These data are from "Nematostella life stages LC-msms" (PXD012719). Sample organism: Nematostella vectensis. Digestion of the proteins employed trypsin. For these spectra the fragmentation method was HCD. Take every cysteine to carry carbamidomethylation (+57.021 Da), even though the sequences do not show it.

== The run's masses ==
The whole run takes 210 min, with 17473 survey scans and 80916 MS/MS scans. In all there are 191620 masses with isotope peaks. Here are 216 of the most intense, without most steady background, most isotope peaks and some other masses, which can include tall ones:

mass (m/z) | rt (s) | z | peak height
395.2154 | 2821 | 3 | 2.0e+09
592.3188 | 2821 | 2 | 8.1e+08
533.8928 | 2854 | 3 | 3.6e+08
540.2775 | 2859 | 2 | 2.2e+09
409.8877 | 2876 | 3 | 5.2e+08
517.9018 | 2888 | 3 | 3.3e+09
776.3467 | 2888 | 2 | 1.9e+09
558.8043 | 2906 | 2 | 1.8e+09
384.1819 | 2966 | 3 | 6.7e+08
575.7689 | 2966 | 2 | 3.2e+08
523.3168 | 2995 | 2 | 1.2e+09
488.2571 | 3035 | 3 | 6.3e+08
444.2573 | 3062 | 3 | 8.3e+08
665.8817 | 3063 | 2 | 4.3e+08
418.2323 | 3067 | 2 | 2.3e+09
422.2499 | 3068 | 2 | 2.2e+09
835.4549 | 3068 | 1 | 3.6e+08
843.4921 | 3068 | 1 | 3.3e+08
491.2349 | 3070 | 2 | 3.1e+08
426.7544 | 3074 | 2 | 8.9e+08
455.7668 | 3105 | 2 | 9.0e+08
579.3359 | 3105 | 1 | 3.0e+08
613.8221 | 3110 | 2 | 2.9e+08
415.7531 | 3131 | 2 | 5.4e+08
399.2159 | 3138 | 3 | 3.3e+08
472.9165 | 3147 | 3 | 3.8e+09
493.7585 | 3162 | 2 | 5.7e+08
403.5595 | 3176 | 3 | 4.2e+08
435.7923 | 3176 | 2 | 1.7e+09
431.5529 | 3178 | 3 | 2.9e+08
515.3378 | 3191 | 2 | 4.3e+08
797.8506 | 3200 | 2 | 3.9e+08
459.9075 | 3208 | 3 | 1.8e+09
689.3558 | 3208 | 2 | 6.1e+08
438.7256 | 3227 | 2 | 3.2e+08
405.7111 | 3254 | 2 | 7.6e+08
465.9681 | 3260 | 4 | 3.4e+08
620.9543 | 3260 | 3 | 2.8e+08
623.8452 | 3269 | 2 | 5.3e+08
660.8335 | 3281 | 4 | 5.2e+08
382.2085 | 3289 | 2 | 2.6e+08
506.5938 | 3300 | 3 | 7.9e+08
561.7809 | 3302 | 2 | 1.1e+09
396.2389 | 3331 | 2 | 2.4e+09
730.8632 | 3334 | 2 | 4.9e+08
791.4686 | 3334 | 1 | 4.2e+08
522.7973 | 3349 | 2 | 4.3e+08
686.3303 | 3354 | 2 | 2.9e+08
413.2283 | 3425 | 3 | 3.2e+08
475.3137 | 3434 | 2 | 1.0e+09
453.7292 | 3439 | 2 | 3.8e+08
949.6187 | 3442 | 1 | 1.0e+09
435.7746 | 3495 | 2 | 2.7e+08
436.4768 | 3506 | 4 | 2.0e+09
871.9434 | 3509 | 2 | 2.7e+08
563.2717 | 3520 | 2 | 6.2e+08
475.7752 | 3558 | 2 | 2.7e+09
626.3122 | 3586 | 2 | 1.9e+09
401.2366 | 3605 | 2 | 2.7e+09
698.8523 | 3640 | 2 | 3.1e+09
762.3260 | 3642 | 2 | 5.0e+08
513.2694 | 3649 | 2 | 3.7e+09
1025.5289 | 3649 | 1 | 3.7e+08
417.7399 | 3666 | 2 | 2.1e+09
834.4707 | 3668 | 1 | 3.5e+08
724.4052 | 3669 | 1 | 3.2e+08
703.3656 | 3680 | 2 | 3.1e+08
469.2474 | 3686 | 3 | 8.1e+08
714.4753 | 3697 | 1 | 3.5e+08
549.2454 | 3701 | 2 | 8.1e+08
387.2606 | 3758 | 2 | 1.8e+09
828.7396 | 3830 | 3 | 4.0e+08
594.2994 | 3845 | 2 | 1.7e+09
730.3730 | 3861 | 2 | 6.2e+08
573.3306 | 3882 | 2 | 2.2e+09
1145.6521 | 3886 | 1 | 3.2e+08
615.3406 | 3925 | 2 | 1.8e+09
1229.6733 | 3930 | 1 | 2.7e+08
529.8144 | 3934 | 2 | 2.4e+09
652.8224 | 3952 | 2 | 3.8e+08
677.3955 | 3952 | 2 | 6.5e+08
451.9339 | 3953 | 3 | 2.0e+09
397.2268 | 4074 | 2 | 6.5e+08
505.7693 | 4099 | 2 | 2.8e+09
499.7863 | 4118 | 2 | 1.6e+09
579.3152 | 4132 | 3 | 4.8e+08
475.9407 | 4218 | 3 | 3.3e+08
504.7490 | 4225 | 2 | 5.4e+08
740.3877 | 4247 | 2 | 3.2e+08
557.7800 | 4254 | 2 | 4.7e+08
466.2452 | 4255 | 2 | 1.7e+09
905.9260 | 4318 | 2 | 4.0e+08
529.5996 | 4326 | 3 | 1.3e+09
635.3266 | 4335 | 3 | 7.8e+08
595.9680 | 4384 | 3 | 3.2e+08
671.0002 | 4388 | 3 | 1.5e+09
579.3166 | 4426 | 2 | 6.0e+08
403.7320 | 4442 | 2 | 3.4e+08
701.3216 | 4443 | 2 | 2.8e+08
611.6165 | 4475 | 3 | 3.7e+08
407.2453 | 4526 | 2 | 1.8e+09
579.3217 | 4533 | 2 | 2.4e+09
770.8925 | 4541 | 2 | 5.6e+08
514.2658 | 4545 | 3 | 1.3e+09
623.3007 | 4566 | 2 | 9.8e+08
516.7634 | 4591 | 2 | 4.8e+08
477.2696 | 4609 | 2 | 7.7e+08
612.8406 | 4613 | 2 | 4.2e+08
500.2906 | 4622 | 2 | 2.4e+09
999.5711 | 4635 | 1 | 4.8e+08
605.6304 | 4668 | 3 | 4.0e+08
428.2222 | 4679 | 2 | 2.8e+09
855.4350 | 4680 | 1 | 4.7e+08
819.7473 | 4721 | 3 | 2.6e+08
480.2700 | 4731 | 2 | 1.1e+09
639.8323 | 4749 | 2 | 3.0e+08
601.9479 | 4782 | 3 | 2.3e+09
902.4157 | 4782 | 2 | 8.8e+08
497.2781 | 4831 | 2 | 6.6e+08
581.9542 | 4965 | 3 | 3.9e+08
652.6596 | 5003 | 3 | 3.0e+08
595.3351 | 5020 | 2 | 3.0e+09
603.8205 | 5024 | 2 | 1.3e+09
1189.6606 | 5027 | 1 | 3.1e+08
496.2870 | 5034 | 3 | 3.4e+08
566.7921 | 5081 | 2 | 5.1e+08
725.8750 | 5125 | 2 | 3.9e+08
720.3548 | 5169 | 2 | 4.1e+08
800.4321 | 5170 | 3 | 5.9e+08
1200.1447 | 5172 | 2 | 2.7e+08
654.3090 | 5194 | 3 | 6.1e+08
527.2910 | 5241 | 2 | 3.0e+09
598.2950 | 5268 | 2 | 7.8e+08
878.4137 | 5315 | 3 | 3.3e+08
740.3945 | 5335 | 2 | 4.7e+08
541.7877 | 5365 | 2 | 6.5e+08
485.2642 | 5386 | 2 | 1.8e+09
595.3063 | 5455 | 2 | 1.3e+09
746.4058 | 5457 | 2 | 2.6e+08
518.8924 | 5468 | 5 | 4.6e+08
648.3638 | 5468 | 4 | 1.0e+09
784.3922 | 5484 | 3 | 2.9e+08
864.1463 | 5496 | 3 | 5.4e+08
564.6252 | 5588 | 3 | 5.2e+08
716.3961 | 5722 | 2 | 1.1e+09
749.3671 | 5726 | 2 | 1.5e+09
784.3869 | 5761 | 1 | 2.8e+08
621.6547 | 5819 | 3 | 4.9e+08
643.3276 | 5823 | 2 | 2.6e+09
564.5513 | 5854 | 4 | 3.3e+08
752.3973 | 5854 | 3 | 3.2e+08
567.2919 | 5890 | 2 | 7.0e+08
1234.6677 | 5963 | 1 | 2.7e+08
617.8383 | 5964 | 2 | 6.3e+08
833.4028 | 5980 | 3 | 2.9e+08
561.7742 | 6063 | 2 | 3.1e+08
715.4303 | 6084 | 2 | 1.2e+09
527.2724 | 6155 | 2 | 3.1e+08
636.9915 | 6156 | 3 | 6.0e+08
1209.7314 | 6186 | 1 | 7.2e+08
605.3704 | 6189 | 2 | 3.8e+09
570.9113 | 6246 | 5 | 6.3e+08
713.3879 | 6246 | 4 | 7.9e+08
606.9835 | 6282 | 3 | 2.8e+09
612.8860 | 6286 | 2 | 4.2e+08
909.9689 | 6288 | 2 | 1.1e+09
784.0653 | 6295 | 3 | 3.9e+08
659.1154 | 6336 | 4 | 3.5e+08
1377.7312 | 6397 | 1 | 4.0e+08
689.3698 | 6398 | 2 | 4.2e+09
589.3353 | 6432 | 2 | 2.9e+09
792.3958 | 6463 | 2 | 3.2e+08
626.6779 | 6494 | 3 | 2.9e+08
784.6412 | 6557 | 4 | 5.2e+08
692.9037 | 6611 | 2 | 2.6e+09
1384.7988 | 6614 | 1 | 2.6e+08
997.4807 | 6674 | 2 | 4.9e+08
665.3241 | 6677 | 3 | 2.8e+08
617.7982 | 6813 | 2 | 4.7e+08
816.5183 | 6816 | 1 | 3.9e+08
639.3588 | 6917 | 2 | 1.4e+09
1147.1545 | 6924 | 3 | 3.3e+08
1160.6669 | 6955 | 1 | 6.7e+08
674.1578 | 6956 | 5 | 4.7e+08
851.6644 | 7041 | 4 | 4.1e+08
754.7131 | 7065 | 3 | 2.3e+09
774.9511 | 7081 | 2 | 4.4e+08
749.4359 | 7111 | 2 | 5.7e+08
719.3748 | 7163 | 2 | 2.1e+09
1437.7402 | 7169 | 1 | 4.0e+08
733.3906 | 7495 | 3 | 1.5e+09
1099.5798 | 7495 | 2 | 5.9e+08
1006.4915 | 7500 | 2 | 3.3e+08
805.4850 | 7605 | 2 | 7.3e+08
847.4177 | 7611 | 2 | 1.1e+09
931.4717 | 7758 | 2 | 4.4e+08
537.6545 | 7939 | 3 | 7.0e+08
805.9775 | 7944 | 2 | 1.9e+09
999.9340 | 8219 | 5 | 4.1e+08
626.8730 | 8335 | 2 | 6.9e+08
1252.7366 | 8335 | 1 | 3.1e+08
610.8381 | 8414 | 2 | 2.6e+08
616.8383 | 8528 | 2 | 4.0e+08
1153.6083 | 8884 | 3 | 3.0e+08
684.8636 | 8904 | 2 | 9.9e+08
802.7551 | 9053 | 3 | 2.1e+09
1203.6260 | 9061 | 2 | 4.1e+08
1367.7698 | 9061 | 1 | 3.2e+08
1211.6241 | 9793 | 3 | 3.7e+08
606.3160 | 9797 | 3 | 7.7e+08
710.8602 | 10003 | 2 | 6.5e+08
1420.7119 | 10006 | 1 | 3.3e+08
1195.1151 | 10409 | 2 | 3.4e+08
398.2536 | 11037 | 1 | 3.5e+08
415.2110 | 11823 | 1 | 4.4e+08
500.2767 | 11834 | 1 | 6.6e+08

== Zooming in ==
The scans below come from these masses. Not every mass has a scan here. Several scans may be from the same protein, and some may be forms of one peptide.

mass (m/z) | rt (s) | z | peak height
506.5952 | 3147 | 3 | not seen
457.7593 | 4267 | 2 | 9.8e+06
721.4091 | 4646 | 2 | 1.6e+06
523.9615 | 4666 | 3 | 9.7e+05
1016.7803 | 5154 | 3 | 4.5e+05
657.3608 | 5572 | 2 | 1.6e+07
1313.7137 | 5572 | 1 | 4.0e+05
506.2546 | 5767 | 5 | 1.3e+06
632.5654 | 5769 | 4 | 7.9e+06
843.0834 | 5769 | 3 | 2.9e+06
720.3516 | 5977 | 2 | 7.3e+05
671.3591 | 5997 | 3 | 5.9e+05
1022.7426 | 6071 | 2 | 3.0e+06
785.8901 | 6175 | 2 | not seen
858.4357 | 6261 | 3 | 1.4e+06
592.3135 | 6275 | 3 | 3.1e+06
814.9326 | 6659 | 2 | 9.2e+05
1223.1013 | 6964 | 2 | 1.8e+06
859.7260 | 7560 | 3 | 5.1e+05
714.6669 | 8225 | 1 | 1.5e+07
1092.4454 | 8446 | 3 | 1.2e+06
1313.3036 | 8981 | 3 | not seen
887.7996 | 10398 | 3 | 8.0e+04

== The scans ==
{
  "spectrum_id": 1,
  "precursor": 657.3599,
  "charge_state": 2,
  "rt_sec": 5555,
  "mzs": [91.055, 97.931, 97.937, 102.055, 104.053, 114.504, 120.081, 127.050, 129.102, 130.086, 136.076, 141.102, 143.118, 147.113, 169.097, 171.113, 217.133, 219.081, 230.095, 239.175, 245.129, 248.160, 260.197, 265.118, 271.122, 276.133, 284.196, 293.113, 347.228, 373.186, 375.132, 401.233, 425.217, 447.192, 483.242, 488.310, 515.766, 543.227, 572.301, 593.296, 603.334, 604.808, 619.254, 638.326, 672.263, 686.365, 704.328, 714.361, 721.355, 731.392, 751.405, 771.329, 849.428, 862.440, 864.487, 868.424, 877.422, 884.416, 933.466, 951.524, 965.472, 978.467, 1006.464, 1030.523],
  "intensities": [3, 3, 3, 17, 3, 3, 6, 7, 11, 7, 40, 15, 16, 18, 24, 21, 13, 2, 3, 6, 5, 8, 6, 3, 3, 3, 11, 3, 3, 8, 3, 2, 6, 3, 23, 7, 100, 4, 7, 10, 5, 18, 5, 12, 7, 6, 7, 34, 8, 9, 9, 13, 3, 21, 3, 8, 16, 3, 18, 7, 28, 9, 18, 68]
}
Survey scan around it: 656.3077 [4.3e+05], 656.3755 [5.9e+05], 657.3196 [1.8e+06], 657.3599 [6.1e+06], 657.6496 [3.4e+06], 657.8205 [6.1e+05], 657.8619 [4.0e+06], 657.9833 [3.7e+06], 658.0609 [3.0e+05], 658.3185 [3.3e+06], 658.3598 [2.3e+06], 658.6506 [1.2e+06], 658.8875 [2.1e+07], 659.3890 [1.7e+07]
Possible peptides:
#1 GLIPAMQDEVIK (prob. 0.99)
Peak annotations: y1+ +K (147.113); y2+ +I (260.197); y4+ +EV (488.310); y5+ +D (603.334); y6+ +Q (731.392); y7+ +M (862.440); y8+ +A (933.466); y9+ +P (1030.523); y9++ (515.766); y10++ +I (572.301); b2+ +GL (171.113); b3+ +I (284.196); y1-H2O+ (129.102); y1-NH3+ (130.086); y6-NH3+ (714.361); a2+ (143.118); int PA-CO (141.102); int PA (169.097); int MQD (375.132); int PAMQDE (672.263); immonium E (102.055); immonium M (104.053)
Further peaks fit a co-eluting peptide: MRLPSEYEPFQMDVTK [z=3] - y2+ (248.160); y3+ (347.228); b3+ (401.233); y5+ (593.296); y6+ (721.355); y7+ (868.424); b7+ (877.422); y8+ (965.472); b8+ (1006.464)

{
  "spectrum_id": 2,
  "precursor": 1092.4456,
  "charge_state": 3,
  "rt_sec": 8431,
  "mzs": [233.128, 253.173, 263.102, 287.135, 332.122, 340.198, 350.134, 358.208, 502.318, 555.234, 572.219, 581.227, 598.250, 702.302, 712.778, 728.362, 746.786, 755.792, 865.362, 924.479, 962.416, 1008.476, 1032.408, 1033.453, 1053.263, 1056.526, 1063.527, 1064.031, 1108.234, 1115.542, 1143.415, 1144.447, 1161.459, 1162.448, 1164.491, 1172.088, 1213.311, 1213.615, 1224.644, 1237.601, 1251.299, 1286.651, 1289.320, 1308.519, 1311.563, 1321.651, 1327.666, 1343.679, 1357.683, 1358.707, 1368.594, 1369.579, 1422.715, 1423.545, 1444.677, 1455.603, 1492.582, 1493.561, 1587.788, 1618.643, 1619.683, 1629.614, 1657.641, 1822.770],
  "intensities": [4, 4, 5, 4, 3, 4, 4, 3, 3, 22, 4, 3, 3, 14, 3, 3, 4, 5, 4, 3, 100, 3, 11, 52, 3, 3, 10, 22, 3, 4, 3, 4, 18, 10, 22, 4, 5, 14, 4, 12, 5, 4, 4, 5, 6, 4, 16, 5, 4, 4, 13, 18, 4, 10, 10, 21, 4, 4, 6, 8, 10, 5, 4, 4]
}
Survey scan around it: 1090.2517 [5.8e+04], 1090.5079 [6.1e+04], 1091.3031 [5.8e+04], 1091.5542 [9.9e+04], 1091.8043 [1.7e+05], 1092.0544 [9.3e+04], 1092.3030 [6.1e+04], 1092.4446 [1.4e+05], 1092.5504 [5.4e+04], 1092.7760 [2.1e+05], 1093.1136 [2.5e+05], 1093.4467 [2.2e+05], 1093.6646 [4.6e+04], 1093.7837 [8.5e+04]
Possible peptides:
#1 EGGERDDCLEFDSFYSGFMAPYFGCYR (prob. 0.99)
Peak annotations: y4+ (555.234); y5+ +F (702.302); y6+ +Y (865.362); y7+ +P (962.416); y8+ +A (1033.453); y9+ +M (1164.491); y10+ +F (1311.563); y11+ +G (1368.594); y12+ +S (1455.603); b9+ (1032.408); b10+ +E (1161.459); b10++ (581.227); b11+ +F (1308.519); b12+ +D (1423.545); b13++ +S (755.792); b14+ +F (1657.641); b10-H2O++ (572.219); b13-H2O+ (1492.582); b13-NH3+ (1493.561); b13-H2O++ (746.786); int FD (263.102); int FDS-H2O (332.122); int FDS (350.134)

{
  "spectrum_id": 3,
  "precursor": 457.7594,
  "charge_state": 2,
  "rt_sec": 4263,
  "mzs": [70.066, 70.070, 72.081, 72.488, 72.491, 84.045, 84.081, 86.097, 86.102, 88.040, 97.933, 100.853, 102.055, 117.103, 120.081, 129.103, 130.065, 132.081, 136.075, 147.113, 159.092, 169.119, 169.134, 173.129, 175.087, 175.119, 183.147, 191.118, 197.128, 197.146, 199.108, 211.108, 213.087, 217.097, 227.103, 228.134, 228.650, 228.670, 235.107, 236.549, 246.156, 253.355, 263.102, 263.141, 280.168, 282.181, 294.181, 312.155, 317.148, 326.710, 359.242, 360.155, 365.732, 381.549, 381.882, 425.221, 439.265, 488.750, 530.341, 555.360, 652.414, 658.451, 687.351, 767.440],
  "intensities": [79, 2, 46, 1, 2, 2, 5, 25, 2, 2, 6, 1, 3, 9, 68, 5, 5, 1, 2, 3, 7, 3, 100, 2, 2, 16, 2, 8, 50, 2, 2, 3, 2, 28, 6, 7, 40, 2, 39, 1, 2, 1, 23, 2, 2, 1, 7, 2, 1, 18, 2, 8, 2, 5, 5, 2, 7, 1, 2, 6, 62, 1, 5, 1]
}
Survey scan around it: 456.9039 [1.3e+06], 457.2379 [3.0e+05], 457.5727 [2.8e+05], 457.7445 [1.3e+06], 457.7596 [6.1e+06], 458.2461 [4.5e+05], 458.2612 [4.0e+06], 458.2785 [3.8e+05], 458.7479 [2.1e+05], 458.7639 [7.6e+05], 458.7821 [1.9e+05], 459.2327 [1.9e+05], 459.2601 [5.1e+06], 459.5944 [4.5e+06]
Possible peptides:
#1 FDPVPIAR (prob. 0.99)
Peak annotations: y1+ +R (175.119); y2+ +A (246.156); y3+ +I (359.242); y4++ +P (228.650); y5+ +V (555.360); y6+ +P (652.414); y6++ (326.710); y7+ +D (767.440); b2+ +FD (263.102); b3+ +P (360.155); y4-NH3+ (439.265); a2+ (235.107); int PV-CO (169.134); int PV (197.128); int DP (213.087); int PIA (282.181); int PVP (294.181); int DPV (312.155); immonium P (70.066); immonium V (72.081); immonium L/I (86.097); immonium D (88.040); immonium F (120.081)

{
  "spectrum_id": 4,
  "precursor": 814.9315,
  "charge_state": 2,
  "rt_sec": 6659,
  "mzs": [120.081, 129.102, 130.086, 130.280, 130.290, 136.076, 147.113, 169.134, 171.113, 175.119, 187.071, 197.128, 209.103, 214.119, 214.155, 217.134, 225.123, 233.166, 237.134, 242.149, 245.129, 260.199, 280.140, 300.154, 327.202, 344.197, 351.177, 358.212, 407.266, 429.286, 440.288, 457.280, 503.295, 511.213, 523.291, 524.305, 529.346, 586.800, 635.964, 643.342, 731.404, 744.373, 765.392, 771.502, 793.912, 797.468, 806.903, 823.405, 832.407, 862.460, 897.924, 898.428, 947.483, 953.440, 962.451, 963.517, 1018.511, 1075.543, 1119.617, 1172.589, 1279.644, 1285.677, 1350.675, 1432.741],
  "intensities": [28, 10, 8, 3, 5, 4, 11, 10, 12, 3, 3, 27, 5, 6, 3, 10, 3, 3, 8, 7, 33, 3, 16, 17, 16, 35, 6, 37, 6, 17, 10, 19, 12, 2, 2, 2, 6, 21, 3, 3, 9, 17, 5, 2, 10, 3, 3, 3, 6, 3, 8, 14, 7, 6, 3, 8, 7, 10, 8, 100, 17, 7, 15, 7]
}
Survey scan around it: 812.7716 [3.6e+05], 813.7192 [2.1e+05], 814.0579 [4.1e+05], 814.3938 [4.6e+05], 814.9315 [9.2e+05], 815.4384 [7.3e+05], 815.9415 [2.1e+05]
Possible peptides:
#1 VPFLPGATDLDQLSR (prob. 0.90)
Peak annotations: y1+ +R (175.119); y4+ +QLS (503.295); y6+ +LD (731.404); y8+ +TD (947.483); y9+ +A (1018.511); y10+ +G (1075.543); y11+ +P (1172.589); y11++ (586.800); y12+ +L (1285.677); y12++ (643.342); y13+ +F (1432.741); y14++ +P (765.392); b2+ +VP (197.128); b3+ +F (344.197); b4+ +L (457.280); y2-NH3+ (245.129); y3-NH3+ (358.212); a2+ (169.134); a4+ (429.286); int QL-CO (214.155); int QL (242.149); immonium F (120.081)

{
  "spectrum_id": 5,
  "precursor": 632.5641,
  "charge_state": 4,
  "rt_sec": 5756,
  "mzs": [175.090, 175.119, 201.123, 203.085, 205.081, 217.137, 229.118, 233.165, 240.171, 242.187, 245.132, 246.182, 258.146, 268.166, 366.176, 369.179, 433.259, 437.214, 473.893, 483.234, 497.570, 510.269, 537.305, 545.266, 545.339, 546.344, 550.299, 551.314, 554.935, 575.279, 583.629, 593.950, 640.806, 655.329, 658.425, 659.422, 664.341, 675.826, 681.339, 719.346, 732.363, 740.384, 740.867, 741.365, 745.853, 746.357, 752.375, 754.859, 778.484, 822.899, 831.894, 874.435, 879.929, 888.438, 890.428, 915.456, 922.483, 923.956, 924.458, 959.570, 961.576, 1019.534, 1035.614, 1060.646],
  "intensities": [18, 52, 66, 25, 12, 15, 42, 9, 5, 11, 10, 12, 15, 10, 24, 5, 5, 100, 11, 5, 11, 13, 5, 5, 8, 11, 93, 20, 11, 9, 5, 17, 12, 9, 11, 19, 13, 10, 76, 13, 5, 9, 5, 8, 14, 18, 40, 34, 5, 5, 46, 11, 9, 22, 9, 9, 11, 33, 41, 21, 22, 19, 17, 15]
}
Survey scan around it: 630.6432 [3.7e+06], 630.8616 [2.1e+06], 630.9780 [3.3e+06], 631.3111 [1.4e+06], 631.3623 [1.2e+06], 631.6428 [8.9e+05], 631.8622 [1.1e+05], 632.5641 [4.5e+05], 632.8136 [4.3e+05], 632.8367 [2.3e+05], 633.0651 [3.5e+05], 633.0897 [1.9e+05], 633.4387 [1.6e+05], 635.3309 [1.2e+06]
Possible peptides:
#1 DLHANIKEEYHSAPGLAMLFDR (prob. 0.99)
Peak annotations: y1+ +R (175.119); y4+ +LFD (550.299); y5+ +M (681.339); y6+ +A (752.375); y8+ +GL (922.483); y9+ +P (1019.534); y9++ (510.269); b2+ +DL (229.118); b3+ +H (366.176); b4+ +A (437.214); b6+ +NI (664.341); b11++ (675.826); b12++ +S (719.346); b13++ +A (754.859); b15++ +PG (831.894); b15+++ (554.935); b16++ +L (888.438); b17++ +A (923.956); b13-H2O++ (745.853); b15-H2O++ (822.899); b16-NH3++ (879.929); a2+ (201.123); int AM-CO (175.090); int AM (203.085); int ML-CO (217.137); int IK (242.187); int ML (245.132); int KE (258.146); int PGL (268.166); b13-H2O++ isotope (746.357); b17++ isotope (924.458)

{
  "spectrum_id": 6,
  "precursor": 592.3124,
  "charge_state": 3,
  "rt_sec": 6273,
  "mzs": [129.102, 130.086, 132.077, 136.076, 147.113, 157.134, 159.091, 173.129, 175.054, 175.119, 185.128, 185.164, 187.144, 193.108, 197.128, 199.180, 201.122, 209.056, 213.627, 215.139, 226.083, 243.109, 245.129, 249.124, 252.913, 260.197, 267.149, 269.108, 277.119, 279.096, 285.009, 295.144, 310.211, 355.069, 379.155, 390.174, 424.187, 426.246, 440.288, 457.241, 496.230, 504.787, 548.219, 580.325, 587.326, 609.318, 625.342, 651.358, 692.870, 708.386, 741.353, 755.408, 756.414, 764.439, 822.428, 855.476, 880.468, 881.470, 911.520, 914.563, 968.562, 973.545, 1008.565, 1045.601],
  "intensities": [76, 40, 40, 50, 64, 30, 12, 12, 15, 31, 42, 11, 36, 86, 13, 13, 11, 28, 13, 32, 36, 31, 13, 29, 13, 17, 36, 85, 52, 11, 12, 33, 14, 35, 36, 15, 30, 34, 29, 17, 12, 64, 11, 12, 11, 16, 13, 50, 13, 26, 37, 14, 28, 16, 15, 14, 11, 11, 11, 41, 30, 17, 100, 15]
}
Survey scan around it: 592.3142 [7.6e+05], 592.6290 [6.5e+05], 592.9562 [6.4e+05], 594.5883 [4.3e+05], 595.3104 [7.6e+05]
Possible peptides:
#1 NQFFEVPFIANYRK isolated at M+2 (prob. 0.99)
Peak annotations: y1+ +K (147.113); y4+ +NYR (580.325); y5+ +A (651.358); y6+ +I (764.439); y7+ +F (911.520); y8+ +P (1008.565); y8++ (504.787); b2+ +NQ (243.109); b3+ +F (390.174); y1-H2O+ (129.102); y1-NH3+ (130.086); b2-NH3+ (226.083); int FFE (424.187); immonium Y (136.076)

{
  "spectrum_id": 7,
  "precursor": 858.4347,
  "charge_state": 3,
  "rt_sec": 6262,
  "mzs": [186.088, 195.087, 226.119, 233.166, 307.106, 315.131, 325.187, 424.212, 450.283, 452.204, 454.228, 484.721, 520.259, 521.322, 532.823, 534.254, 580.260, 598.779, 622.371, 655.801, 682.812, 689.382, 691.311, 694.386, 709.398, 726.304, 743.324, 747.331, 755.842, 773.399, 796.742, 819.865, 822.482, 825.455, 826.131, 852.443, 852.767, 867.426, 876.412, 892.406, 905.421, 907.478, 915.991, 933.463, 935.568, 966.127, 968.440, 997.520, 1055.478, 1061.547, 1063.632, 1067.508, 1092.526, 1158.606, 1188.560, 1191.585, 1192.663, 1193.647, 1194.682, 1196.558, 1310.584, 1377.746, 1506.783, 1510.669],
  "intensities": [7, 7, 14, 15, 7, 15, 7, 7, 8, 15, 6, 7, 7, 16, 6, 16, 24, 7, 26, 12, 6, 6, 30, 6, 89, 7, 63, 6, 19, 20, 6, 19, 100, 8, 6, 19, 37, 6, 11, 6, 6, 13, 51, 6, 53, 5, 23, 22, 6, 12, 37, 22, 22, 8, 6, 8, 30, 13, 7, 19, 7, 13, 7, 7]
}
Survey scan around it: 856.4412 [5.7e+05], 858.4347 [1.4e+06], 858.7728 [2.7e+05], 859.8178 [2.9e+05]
Possible peptides:
#1 WAGHQYPQVENAEQLLSTAFRK (prob. 0.98)
Peak annotations: y3+ +FRK (450.283); y4+ +A (521.322); y5+ +T (622.371); y6+ +S (709.398); y7+ +L (822.482); y8+ +L (935.568); y9+ +Q (1063.632); y10+ +E (1192.663); y12+ +NA (1377.746); y12++ (689.382); y13+ +E (1506.783); y16++ +PQV (915.991); y17++ +Y (997.520); y18++ +Q (1061.547); y20++ +GH (1158.606); b4+ (452.204); b5+ +Q (580.260); b6+ +Y (743.324); b8+ +PQ (968.440); b8++ (484.721); b9+ +V (1067.508); b9++ (534.254); b10+ +E (1196.558); b10++ (598.779); b11+ +N (1310.584); b11++ (655.801); b12++ +A (691.311); b13+ +E (1510.669); b13++ (755.842); b14++ +Q (819.865); b15++ +L (876.412); y16-NH3++ (907.478); b6-NH3+ (726.304); b12-NH3++ (682.812); b13-NH3++ (747.331); a4+ (424.212); parent-H2O+++ (852.443); parent-NH3+++ (852.767); int NA (186.088); int GH (195.087); int PQ (226.119); int ENA (315.131); int PQV (325.187); int PQVE (454.228)

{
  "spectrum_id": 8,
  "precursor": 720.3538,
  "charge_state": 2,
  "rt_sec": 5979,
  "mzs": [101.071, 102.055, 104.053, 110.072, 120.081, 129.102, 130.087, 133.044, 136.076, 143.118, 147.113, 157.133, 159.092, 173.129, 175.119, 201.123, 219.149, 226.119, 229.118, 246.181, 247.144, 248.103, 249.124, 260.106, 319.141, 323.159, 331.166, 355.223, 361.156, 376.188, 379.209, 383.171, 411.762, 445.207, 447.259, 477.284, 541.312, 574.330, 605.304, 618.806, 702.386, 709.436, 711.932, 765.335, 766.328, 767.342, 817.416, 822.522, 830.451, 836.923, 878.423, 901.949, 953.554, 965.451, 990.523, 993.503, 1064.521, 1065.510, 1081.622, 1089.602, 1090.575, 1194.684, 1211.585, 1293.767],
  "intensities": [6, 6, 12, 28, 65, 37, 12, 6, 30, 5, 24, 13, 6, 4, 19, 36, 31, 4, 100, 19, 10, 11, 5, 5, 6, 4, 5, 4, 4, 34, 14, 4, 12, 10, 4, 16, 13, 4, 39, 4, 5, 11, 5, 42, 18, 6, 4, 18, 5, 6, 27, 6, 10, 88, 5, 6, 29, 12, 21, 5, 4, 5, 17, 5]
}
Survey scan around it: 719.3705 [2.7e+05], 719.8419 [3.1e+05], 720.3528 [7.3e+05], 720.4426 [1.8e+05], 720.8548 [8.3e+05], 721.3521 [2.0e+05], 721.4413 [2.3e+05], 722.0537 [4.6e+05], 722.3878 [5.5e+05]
Possible peptides:
#1 VEFVSICPEGFR (prob. 0.99)
Peak annotations: y1+ +R (175.119); y3+ +GF (379.209); y5+ +PE (605.304); y6+ +C (765.335); y6++ (383.171); y7+ +I (878.423); y8+ +S (965.451); y9+ +V (1064.521); y10+ +F (1211.585); b2+ +VE (229.118); b3+ +F (376.188); a2+ (201.123); int FV-CO (219.149); int FV (247.144); int SIC (361.156); int FVSI (447.259); immonium E (102.055); immonium F (120.081); immonium C(cam) (133.044)

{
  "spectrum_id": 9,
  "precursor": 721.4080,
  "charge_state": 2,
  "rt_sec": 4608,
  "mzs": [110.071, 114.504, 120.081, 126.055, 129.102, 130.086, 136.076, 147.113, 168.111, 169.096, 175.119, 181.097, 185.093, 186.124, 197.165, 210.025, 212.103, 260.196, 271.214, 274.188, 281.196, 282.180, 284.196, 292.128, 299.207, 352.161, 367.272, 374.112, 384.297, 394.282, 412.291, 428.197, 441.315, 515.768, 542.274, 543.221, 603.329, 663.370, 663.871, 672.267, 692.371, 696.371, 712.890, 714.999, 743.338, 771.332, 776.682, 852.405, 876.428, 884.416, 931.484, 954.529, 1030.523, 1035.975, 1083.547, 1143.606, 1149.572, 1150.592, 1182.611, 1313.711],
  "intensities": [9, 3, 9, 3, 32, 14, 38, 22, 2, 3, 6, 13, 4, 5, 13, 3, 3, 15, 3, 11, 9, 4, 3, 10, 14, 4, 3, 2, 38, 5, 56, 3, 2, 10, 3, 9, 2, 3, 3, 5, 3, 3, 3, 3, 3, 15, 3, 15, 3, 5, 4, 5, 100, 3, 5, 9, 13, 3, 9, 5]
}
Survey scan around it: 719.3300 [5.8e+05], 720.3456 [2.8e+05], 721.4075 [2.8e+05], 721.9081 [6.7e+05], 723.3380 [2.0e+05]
Compared with scan 1, this peptide measures about 128.10 Da heavier. Recurring here: scan 1's y1+, y2+, y5+, y9+ and y9++. Moved by the same mass: scan 1's b2+ to 299.207 (b3+ here), b3+ to 412.291 (b4+ here).
Possible peptides:
#1 KGLIPAMQDEVIK (prob. 0.99)
Peak annotations: y1+ +K (147.113); y2+ +I (260.196); y5+ +DEV (603.329); y9+ (1030.523); y9++ (515.768); y10+ +I (1143.606); y12+ +GL (1313.711); b2+ +KG (186.124); b3+ +L (299.207); b4+ +I (412.291); b10+ (1083.547); b10++ (542.274); b11+ +V (1182.611); y1-H2O+ (129.102); y1-NH3+ (130.086); b2-H2O+ (168.111); b2-NH3+ (169.096); b3-H2O+ (281.196); b3-NH3+ (282.180); b4-H2O+ (394.282); a3+ (271.214); a4+ (384.297); parent-NH3++ (712.890); int GLI (284.196); int PAMQ (428.197); int PAMQD (543.221); int PAMQDE (672.267)

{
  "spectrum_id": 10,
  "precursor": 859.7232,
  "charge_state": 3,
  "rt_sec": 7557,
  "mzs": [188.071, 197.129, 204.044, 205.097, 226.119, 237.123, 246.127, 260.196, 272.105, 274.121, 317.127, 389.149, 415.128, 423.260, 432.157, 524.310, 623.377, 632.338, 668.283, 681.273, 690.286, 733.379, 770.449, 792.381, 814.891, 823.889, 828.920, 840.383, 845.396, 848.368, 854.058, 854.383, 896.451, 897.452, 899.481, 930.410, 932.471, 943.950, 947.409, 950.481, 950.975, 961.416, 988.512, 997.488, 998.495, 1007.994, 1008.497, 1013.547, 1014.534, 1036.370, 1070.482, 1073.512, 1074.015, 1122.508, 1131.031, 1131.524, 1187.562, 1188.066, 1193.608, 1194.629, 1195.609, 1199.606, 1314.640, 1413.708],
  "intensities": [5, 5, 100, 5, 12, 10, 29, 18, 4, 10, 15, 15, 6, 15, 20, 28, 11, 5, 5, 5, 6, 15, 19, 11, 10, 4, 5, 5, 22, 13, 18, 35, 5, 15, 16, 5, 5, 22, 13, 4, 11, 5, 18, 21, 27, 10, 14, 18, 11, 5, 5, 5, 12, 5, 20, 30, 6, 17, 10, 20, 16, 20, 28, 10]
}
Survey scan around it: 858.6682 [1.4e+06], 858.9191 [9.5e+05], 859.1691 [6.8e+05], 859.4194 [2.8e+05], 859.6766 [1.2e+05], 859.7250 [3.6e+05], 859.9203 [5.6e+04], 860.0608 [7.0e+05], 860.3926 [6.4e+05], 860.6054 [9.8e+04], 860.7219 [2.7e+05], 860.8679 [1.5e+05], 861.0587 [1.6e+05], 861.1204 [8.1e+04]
Possible peptides:
#1 [Carbamyl]-CIDMDKDDKVDWNEFVTYLK (prob. 0.90)
Peak annotations: y2+ +LK (260.196); y3+ +Y (423.260); y4+ +T (524.310); y5+ +V (623.377); y6+ +F (770.449); y7+ +E (899.481); y8+ +N (1013.547); y9+ +W (1199.606); y10+ +D (1314.640); y11+ +V (1413.708); y13++ +DK (828.920); y15++ +KD (950.481); y16++ +D (1007.994); y17++ +M (1073.512); y18++ +D (1131.031); y19++ +I (1187.562); b1+ +[Carbamyl]-C (204.044); b2+ +I (317.127); b3+ +D (432.157); b8+ (1036.370); y18-NH3++ (1122.508); b11-NH3++ (681.273); parent-NH3+++ (854.058); y16++ isotope (1008.497); y17++ isotope (1074.015); y18++ isotope (1131.524)

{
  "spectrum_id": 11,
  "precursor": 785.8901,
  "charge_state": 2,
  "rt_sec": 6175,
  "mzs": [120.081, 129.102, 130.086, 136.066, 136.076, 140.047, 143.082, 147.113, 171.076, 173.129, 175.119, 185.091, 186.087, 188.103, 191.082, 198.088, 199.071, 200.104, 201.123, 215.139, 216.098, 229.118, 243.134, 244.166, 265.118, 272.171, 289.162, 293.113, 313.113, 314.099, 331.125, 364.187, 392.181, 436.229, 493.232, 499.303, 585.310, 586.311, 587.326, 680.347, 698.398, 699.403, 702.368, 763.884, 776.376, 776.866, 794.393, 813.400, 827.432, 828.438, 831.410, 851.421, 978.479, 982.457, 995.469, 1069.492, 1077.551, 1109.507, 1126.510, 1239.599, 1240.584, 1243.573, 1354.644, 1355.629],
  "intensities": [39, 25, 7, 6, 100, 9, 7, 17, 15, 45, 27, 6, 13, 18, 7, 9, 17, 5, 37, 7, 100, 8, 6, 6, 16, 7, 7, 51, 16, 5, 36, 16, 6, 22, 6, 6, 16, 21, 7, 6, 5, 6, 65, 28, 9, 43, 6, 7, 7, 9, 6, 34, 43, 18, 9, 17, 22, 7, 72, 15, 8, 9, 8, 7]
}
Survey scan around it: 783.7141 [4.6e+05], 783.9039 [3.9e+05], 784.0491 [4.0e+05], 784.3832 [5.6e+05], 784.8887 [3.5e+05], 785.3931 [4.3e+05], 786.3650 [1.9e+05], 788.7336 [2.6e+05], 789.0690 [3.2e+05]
Possible peptides:
#1 SIYEVFEPSELEK isolated at M+1 (prob. 0.99)
Peak annotations: y1+ +K (147.113); y6+ (702.368); y7+ +E (831.410); y8+ +F (978.479); y9+ +V (1077.551); b2+ +SI (201.123); b3+ +Y (364.187); b4+ +E (493.232); y1-H2O+ (129.102); y1-NH3+ (130.086); y7-H2O+ (813.400); a2+ (173.129); int YEV (392.181); immonium F (120.081); immonium Y (136.076)

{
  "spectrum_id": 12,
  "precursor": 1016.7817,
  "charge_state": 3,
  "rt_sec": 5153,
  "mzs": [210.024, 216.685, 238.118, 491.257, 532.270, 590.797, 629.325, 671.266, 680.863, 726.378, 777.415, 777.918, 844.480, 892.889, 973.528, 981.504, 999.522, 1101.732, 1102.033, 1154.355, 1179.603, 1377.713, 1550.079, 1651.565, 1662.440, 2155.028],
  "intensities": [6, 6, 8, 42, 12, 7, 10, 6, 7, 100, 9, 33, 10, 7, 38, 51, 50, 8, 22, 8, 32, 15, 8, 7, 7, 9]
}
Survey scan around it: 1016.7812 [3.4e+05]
Possible peptides:
#1 FNDDDDSSSGGGSMPSLPTPTPSAPPPSSGGK isolated at M+2 (prob. 0.60)
Peak annotations: y6+ (532.270); y7+ +P (629.325); y8+ +P (726.378); y11+ +PSA (981.504); y11++ (491.257); y13+ +PT (1179.603); y15+ +PT (1377.713)

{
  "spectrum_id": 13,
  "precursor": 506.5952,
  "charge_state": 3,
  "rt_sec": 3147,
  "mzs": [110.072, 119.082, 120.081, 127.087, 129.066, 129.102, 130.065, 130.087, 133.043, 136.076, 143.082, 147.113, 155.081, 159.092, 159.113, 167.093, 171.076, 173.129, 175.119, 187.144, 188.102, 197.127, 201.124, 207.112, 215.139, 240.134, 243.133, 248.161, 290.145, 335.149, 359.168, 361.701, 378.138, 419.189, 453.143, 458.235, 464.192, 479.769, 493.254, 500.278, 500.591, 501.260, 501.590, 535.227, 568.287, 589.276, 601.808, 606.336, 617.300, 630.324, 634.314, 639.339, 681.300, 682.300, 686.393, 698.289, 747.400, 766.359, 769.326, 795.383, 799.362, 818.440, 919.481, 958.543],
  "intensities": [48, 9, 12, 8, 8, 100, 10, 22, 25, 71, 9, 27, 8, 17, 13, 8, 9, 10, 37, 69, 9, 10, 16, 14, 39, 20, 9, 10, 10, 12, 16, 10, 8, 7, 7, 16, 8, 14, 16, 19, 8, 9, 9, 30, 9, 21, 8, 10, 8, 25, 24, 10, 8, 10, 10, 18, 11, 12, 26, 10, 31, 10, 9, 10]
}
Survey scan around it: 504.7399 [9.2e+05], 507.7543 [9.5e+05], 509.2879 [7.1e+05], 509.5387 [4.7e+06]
Possible peptides:
#1 EKGPWTALSKEDR isolated at M+1 (prob. 0.99)
Peak annotations: y1+ +R (175.119); y2+ +D (290.145); y3+ +E (419.189); y5+ +SK (634.314); y6+ +L (747.400); y7+ +A (818.440); y8+ +T (919.481); y10++ +PW (601.808); y11++ +G (630.324); y5-NH3+ (617.300); b2-H2O+ (240.134); parent-NH3+++ (500.591); immonium W (159.092)

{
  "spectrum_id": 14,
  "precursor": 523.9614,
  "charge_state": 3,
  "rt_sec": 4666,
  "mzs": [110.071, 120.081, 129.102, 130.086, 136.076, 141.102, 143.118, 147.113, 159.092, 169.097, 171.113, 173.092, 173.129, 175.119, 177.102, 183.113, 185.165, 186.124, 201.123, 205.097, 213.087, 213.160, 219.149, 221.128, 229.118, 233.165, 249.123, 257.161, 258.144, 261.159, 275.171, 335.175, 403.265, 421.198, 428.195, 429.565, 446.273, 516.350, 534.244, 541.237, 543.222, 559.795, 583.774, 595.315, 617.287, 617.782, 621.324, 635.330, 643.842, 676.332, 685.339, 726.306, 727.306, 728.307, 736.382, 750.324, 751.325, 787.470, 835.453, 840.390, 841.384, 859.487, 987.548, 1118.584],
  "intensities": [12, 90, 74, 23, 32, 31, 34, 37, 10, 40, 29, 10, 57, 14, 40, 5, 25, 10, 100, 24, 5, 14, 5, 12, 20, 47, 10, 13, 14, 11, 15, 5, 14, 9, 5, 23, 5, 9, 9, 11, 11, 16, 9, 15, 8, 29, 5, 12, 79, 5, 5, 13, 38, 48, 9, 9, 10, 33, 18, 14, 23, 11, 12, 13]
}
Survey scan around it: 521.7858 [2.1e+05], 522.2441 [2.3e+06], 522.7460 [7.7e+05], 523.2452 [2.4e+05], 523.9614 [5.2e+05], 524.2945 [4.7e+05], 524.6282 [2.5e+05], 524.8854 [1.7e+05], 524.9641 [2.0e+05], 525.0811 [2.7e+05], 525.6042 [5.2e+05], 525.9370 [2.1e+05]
Against scan 1, the neutral mass is about 256.16 Da heavier. The peaks in common include scan 1's b2+ and y1+. Shifted by that mass, divided by the ion's charge: that scan's y2+ to 516.350 (y4+ here), y5+ to 859.487 (y7+ here), y6+ to 987.548 (y8+ here), y7+ to 1118.584 (y9+ here), y9++ to 643.842 (y11++ here).
Possible peptides:
#1 GLIPAMQDEVIKQK (prob. 0.99)
Peak annotations: y1+ +K (147.113); y2+ +Q (275.171); y3+ +K (403.265); y4+ +I (516.350); y7+ +DEV (859.487); y8+ +Q (987.548); y9+ +M (1118.584); y9++ (559.795); y10++ +A (595.315); y11++ +P (643.842); y11+++ (429.565); b2+ +GL (171.113); y1-H2O+ (129.102); y1-NH3+ (130.086); y2-H2O+ (257.161); y2-NH3+ (258.144); y11-NH3++ (635.330); a2+ (143.118); int PAMQ (428.195); int PAMQD (543.222)

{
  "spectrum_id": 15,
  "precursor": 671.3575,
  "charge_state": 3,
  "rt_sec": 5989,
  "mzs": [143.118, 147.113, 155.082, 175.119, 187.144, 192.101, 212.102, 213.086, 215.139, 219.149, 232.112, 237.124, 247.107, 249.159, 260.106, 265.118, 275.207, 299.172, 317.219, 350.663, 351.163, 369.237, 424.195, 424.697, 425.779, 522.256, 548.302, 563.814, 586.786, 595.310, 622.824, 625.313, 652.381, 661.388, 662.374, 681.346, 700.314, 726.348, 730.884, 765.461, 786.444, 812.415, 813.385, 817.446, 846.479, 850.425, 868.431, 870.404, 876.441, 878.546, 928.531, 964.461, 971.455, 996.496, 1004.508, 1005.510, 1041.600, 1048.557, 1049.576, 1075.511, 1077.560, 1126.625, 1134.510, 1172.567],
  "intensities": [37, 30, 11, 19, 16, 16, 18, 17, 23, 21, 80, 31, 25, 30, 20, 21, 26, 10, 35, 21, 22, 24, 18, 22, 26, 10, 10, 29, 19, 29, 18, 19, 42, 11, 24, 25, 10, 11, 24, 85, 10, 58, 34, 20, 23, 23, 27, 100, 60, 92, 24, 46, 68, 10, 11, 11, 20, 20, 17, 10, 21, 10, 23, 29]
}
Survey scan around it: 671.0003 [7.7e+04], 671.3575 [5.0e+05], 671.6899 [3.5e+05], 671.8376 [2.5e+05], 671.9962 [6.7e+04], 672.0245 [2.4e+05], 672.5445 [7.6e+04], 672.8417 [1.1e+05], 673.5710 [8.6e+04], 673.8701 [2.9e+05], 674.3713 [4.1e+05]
Possible peptides:
#1 IPLRGDLLYTGSMYDGLK (prob. 0.99)
Peak annotations: y1+ +K (147.113); y3+ +GL (317.219); y5+ +YD (595.310); y6+ +M (726.348); y7+ +S (813.385); y8+ +G (870.404); y9+ +T (971.455); y10+ +Y (1134.510); b6+ (652.381); b7+ +L (765.461); b8+ +L (878.546); b9+ +Y (1041.600); b16-NH3++ (868.431)

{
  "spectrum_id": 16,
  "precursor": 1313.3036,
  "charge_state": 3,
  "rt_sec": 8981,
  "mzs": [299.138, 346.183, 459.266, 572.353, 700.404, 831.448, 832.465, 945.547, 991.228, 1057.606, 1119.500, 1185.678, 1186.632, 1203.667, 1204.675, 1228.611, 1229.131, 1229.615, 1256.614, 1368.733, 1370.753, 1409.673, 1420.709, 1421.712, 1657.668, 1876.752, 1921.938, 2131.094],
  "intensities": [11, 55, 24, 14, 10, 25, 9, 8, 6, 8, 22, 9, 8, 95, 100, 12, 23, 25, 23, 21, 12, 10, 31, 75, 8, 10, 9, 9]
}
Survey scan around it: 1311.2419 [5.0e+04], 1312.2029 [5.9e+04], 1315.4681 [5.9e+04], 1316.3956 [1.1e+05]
Possible peptides:
#1 TTPVAMSESNTPYTPGATPLTSDMDANQLLMQLIGNR isolated at M+2 (prob. 0.90)
Peak annotations: y3+ +GNR (346.183); y4+ +I (459.266); y5+ +L (572.353); y6+ +Q (700.404); y7+ +M (831.448); y9+ +LL (1057.606); y10+ +Q (1185.678); y12+ +AN (1370.753); y23++ (1228.611); b11+ (1119.500)

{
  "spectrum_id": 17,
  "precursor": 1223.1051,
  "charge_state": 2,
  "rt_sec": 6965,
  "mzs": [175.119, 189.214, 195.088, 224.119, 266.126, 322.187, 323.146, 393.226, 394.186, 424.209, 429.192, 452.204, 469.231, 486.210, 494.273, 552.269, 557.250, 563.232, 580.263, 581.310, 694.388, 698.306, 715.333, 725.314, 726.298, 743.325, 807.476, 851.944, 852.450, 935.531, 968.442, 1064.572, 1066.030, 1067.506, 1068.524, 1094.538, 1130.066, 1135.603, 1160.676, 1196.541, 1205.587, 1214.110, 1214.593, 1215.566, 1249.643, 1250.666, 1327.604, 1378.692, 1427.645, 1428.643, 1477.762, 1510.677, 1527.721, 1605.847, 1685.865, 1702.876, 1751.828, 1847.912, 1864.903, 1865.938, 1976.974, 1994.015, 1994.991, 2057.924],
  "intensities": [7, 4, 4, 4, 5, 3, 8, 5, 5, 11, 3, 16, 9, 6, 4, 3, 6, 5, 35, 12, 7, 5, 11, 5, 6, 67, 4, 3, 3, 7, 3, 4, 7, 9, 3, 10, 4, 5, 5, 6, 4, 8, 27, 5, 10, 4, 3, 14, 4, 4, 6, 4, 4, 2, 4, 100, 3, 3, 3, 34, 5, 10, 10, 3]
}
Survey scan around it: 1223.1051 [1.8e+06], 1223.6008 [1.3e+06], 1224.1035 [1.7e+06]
Against scan 7, this peptide measures about 128.09 Da lighter. The peaks in common include that scan's b4+, b5+, b6+, b8+, b9+, b10+ and b13+. Moved by the same mass: scan 7's y3+ to 322.187 (y2+ here), y4+ to 393.226 (y3+ here), y5+ to 494.273 (y4+ here), y6+ to 581.310 (y5+ here), y7+ to 694.388 (y6+ here).
Possible peptides:
#1 WAGHQYPQVENAEQLLSTAFR (prob. 0.99)
Peak annotations: y1+ +R (175.119); y2+ +F (322.187); y3+ +A (393.226); y4+ +T (494.273); y5+ +S (581.310); y6+ +L (694.388); y7+ +L (807.476); y8+ +Q (935.531); y9+ +E (1064.572); y10+ +A (1135.603); y11+ +N (1249.643); y12+ +E (1378.692); y13+ +V (1477.762); y14+ +Q (1605.847); y15+ +P (1702.876); y15++ (851.944); y16+ +Y (1865.938); y17+ +Q (1994.015); y18++ +H (1066.030); y19++ +G (1094.538); y20++ +A (1130.066); b4+ (452.204); b5+ +Q (580.263); b6+ +Y (743.325); b8+ +PQ (968.442); b9+ +V (1067.506); b10+ +E (1196.541); b13+ +NAE (1510.677); b15+ +QL (1751.828); b16+ +L (1864.903); y15-NH3+ (1685.865); y16-H2O+ (1847.912); y17-NH3+ (1976.974); b5-NH3+ (563.232); b6-H2O+ (725.314); b6-NH3+ (726.298); a4+ (424.209); a5+ (552.269); a6+ (715.333); parent-H2O++ (1214.110); parent-NH3++ (1214.593); int GH (195.088); int HQ (266.126); int GHQ (323.146); int AGHQ (394.186); int GHQY (486.210); y15++ isotope (852.450)

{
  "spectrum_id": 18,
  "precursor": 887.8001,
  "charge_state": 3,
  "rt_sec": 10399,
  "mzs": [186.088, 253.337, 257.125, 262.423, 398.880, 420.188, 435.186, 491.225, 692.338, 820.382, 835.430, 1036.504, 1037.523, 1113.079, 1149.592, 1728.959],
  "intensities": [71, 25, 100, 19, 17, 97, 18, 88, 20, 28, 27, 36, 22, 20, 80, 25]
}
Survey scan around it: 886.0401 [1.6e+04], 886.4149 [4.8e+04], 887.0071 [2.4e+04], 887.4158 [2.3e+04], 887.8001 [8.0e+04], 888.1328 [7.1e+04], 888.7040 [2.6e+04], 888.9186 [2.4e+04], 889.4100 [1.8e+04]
Possible peptides:
#1 [Carbamyl]-AAAYALESLPVVNAVIEDNQIVYR (prob. 0.40)
Peak annotations: y8+ (1036.504); y9+ +I (1149.592); b2+ +[Carbamyl]-AA (186.088); b3+ +A (257.125); b4+ +Y (420.188); b5+ +A (491.225); b8+ +LES (820.382)

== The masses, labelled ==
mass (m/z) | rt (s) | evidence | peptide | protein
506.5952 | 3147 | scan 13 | EKGPWTALSKEDR isolated at M+1 | Cytochrome c oxidase subunit 4 (A7RRF4)
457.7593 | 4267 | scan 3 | FDPVPIAR | Cytochrome c oxidase subunit 4 (A7RRF4)
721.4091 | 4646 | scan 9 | KGLIPAMQDEVIK | EF-hand domain-containing protein (A7SSK5)
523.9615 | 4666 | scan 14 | GLIPAMQDEVIKQK | EF-hand domain-containing protein (A7SSK5)
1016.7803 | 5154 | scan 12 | FNDDDDSSSGGGSMPSLPTPTPSAPPPSSGGK isolated at M+2 (uncertain) | Endophilin-A (A7SYP4), if the peptide is right
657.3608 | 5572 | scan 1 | GLIPAMQDEVIK | EF-hand domain-containing protein (A7SSK5)
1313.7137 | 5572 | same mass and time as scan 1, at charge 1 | GLIPAMQDEVIK | EF-hand domain-containing protein (A7SSK5)
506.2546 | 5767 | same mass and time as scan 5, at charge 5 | DLHANIKEEYHSAPGLAMLFDR | EF-hand domain-containing protein (A7SSK5)
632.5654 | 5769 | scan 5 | DLHANIKEEYHSAPGLAMLFDR | EF-hand domain-containing protein (A7SSK5)
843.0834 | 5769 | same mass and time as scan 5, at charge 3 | DLHANIKEEYHSAPGLAMLFDR | EF-hand domain-containing protein (A7SSK5)
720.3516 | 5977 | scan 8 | VEFVSICPEGFR | Suppressor of Ty 6 homolog (A7SRR7)
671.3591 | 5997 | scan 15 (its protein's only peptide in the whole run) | IPLRGDLLYTGSMYDGLK | Uncharacterized protein (A7RF14) (rests on one peptide)
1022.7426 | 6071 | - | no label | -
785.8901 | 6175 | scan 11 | SIYEVFEPSELEK isolated at M+1 | Suppressor of Ty 6 homolog (A7SRR7)
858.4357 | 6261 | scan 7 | WAGHQYPQVENAEQLLSTAFRK | EF-hand domain-containing protein (A7SSK5)
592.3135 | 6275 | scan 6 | NQFFEVPFIANYRK isolated at M+2 | Suppressor of Ty 6 homolog (A7SRR7)
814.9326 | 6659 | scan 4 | VPFLPGATDLDQLSR | Cyclin-dependent kinase 7 (A7ST16)
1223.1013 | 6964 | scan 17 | WAGHQYPQVENAEQLLSTAFR | EF-hand domain-containing protein (A7SSK5)
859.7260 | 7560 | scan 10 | [Carbamyl]-CIDMDKDDKVDWNEFVTYLK | EF-hand domain-containing protein (A7SSK5)
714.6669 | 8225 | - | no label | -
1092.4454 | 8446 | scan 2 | EGGERDDCLEFDSFYSGFMAPYFGCYR | EF-hand domain-containing protein (A7SSK5)
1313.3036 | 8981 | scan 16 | TTPVAMSESNTPYTPGATPLTSDMDANQLLMQLIGNR isolated at M+2 | Suppressor of Ty 6 homolog (A7SRR7)
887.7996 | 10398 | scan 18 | [Carbamyl]-AAAYALESLPVVNAVIEDNQIVYR (only a guess) | Dihydrolipoyllysine-residue succinyltransferase component of 2-oxoglutarate dehydrogenase complex, mitochondrial (A7RIS0), if the peptide is right

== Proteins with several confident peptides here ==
- Scans 1, 2, 5, 7, 9, 10, 14 and 17: 8 peptides of EF-hand domain-containing protein (NEMVEDRAFT_v1g247152, A7SSK5). These scans cover residues 4-25, 66-92 and 102-157 of its 176 residues.
- Scans 3 and 13: 2 peptides of Cytochrome c oxidase subunit 4 (NEMVEDRAFT_v1g240152, A7RRF4). These scans cover residues 24-31 and 45-57 of its 141 residues.
- Scans 6, 8, 11 and 16: 4 peptides of Suppressor of Ty 6 homolog (NEMVEDRAFT_v1g192816, A7SRR7). These scans cover residues 117-129, 215-228, 1332-1343 and 1376-1412 of its 1493 residues.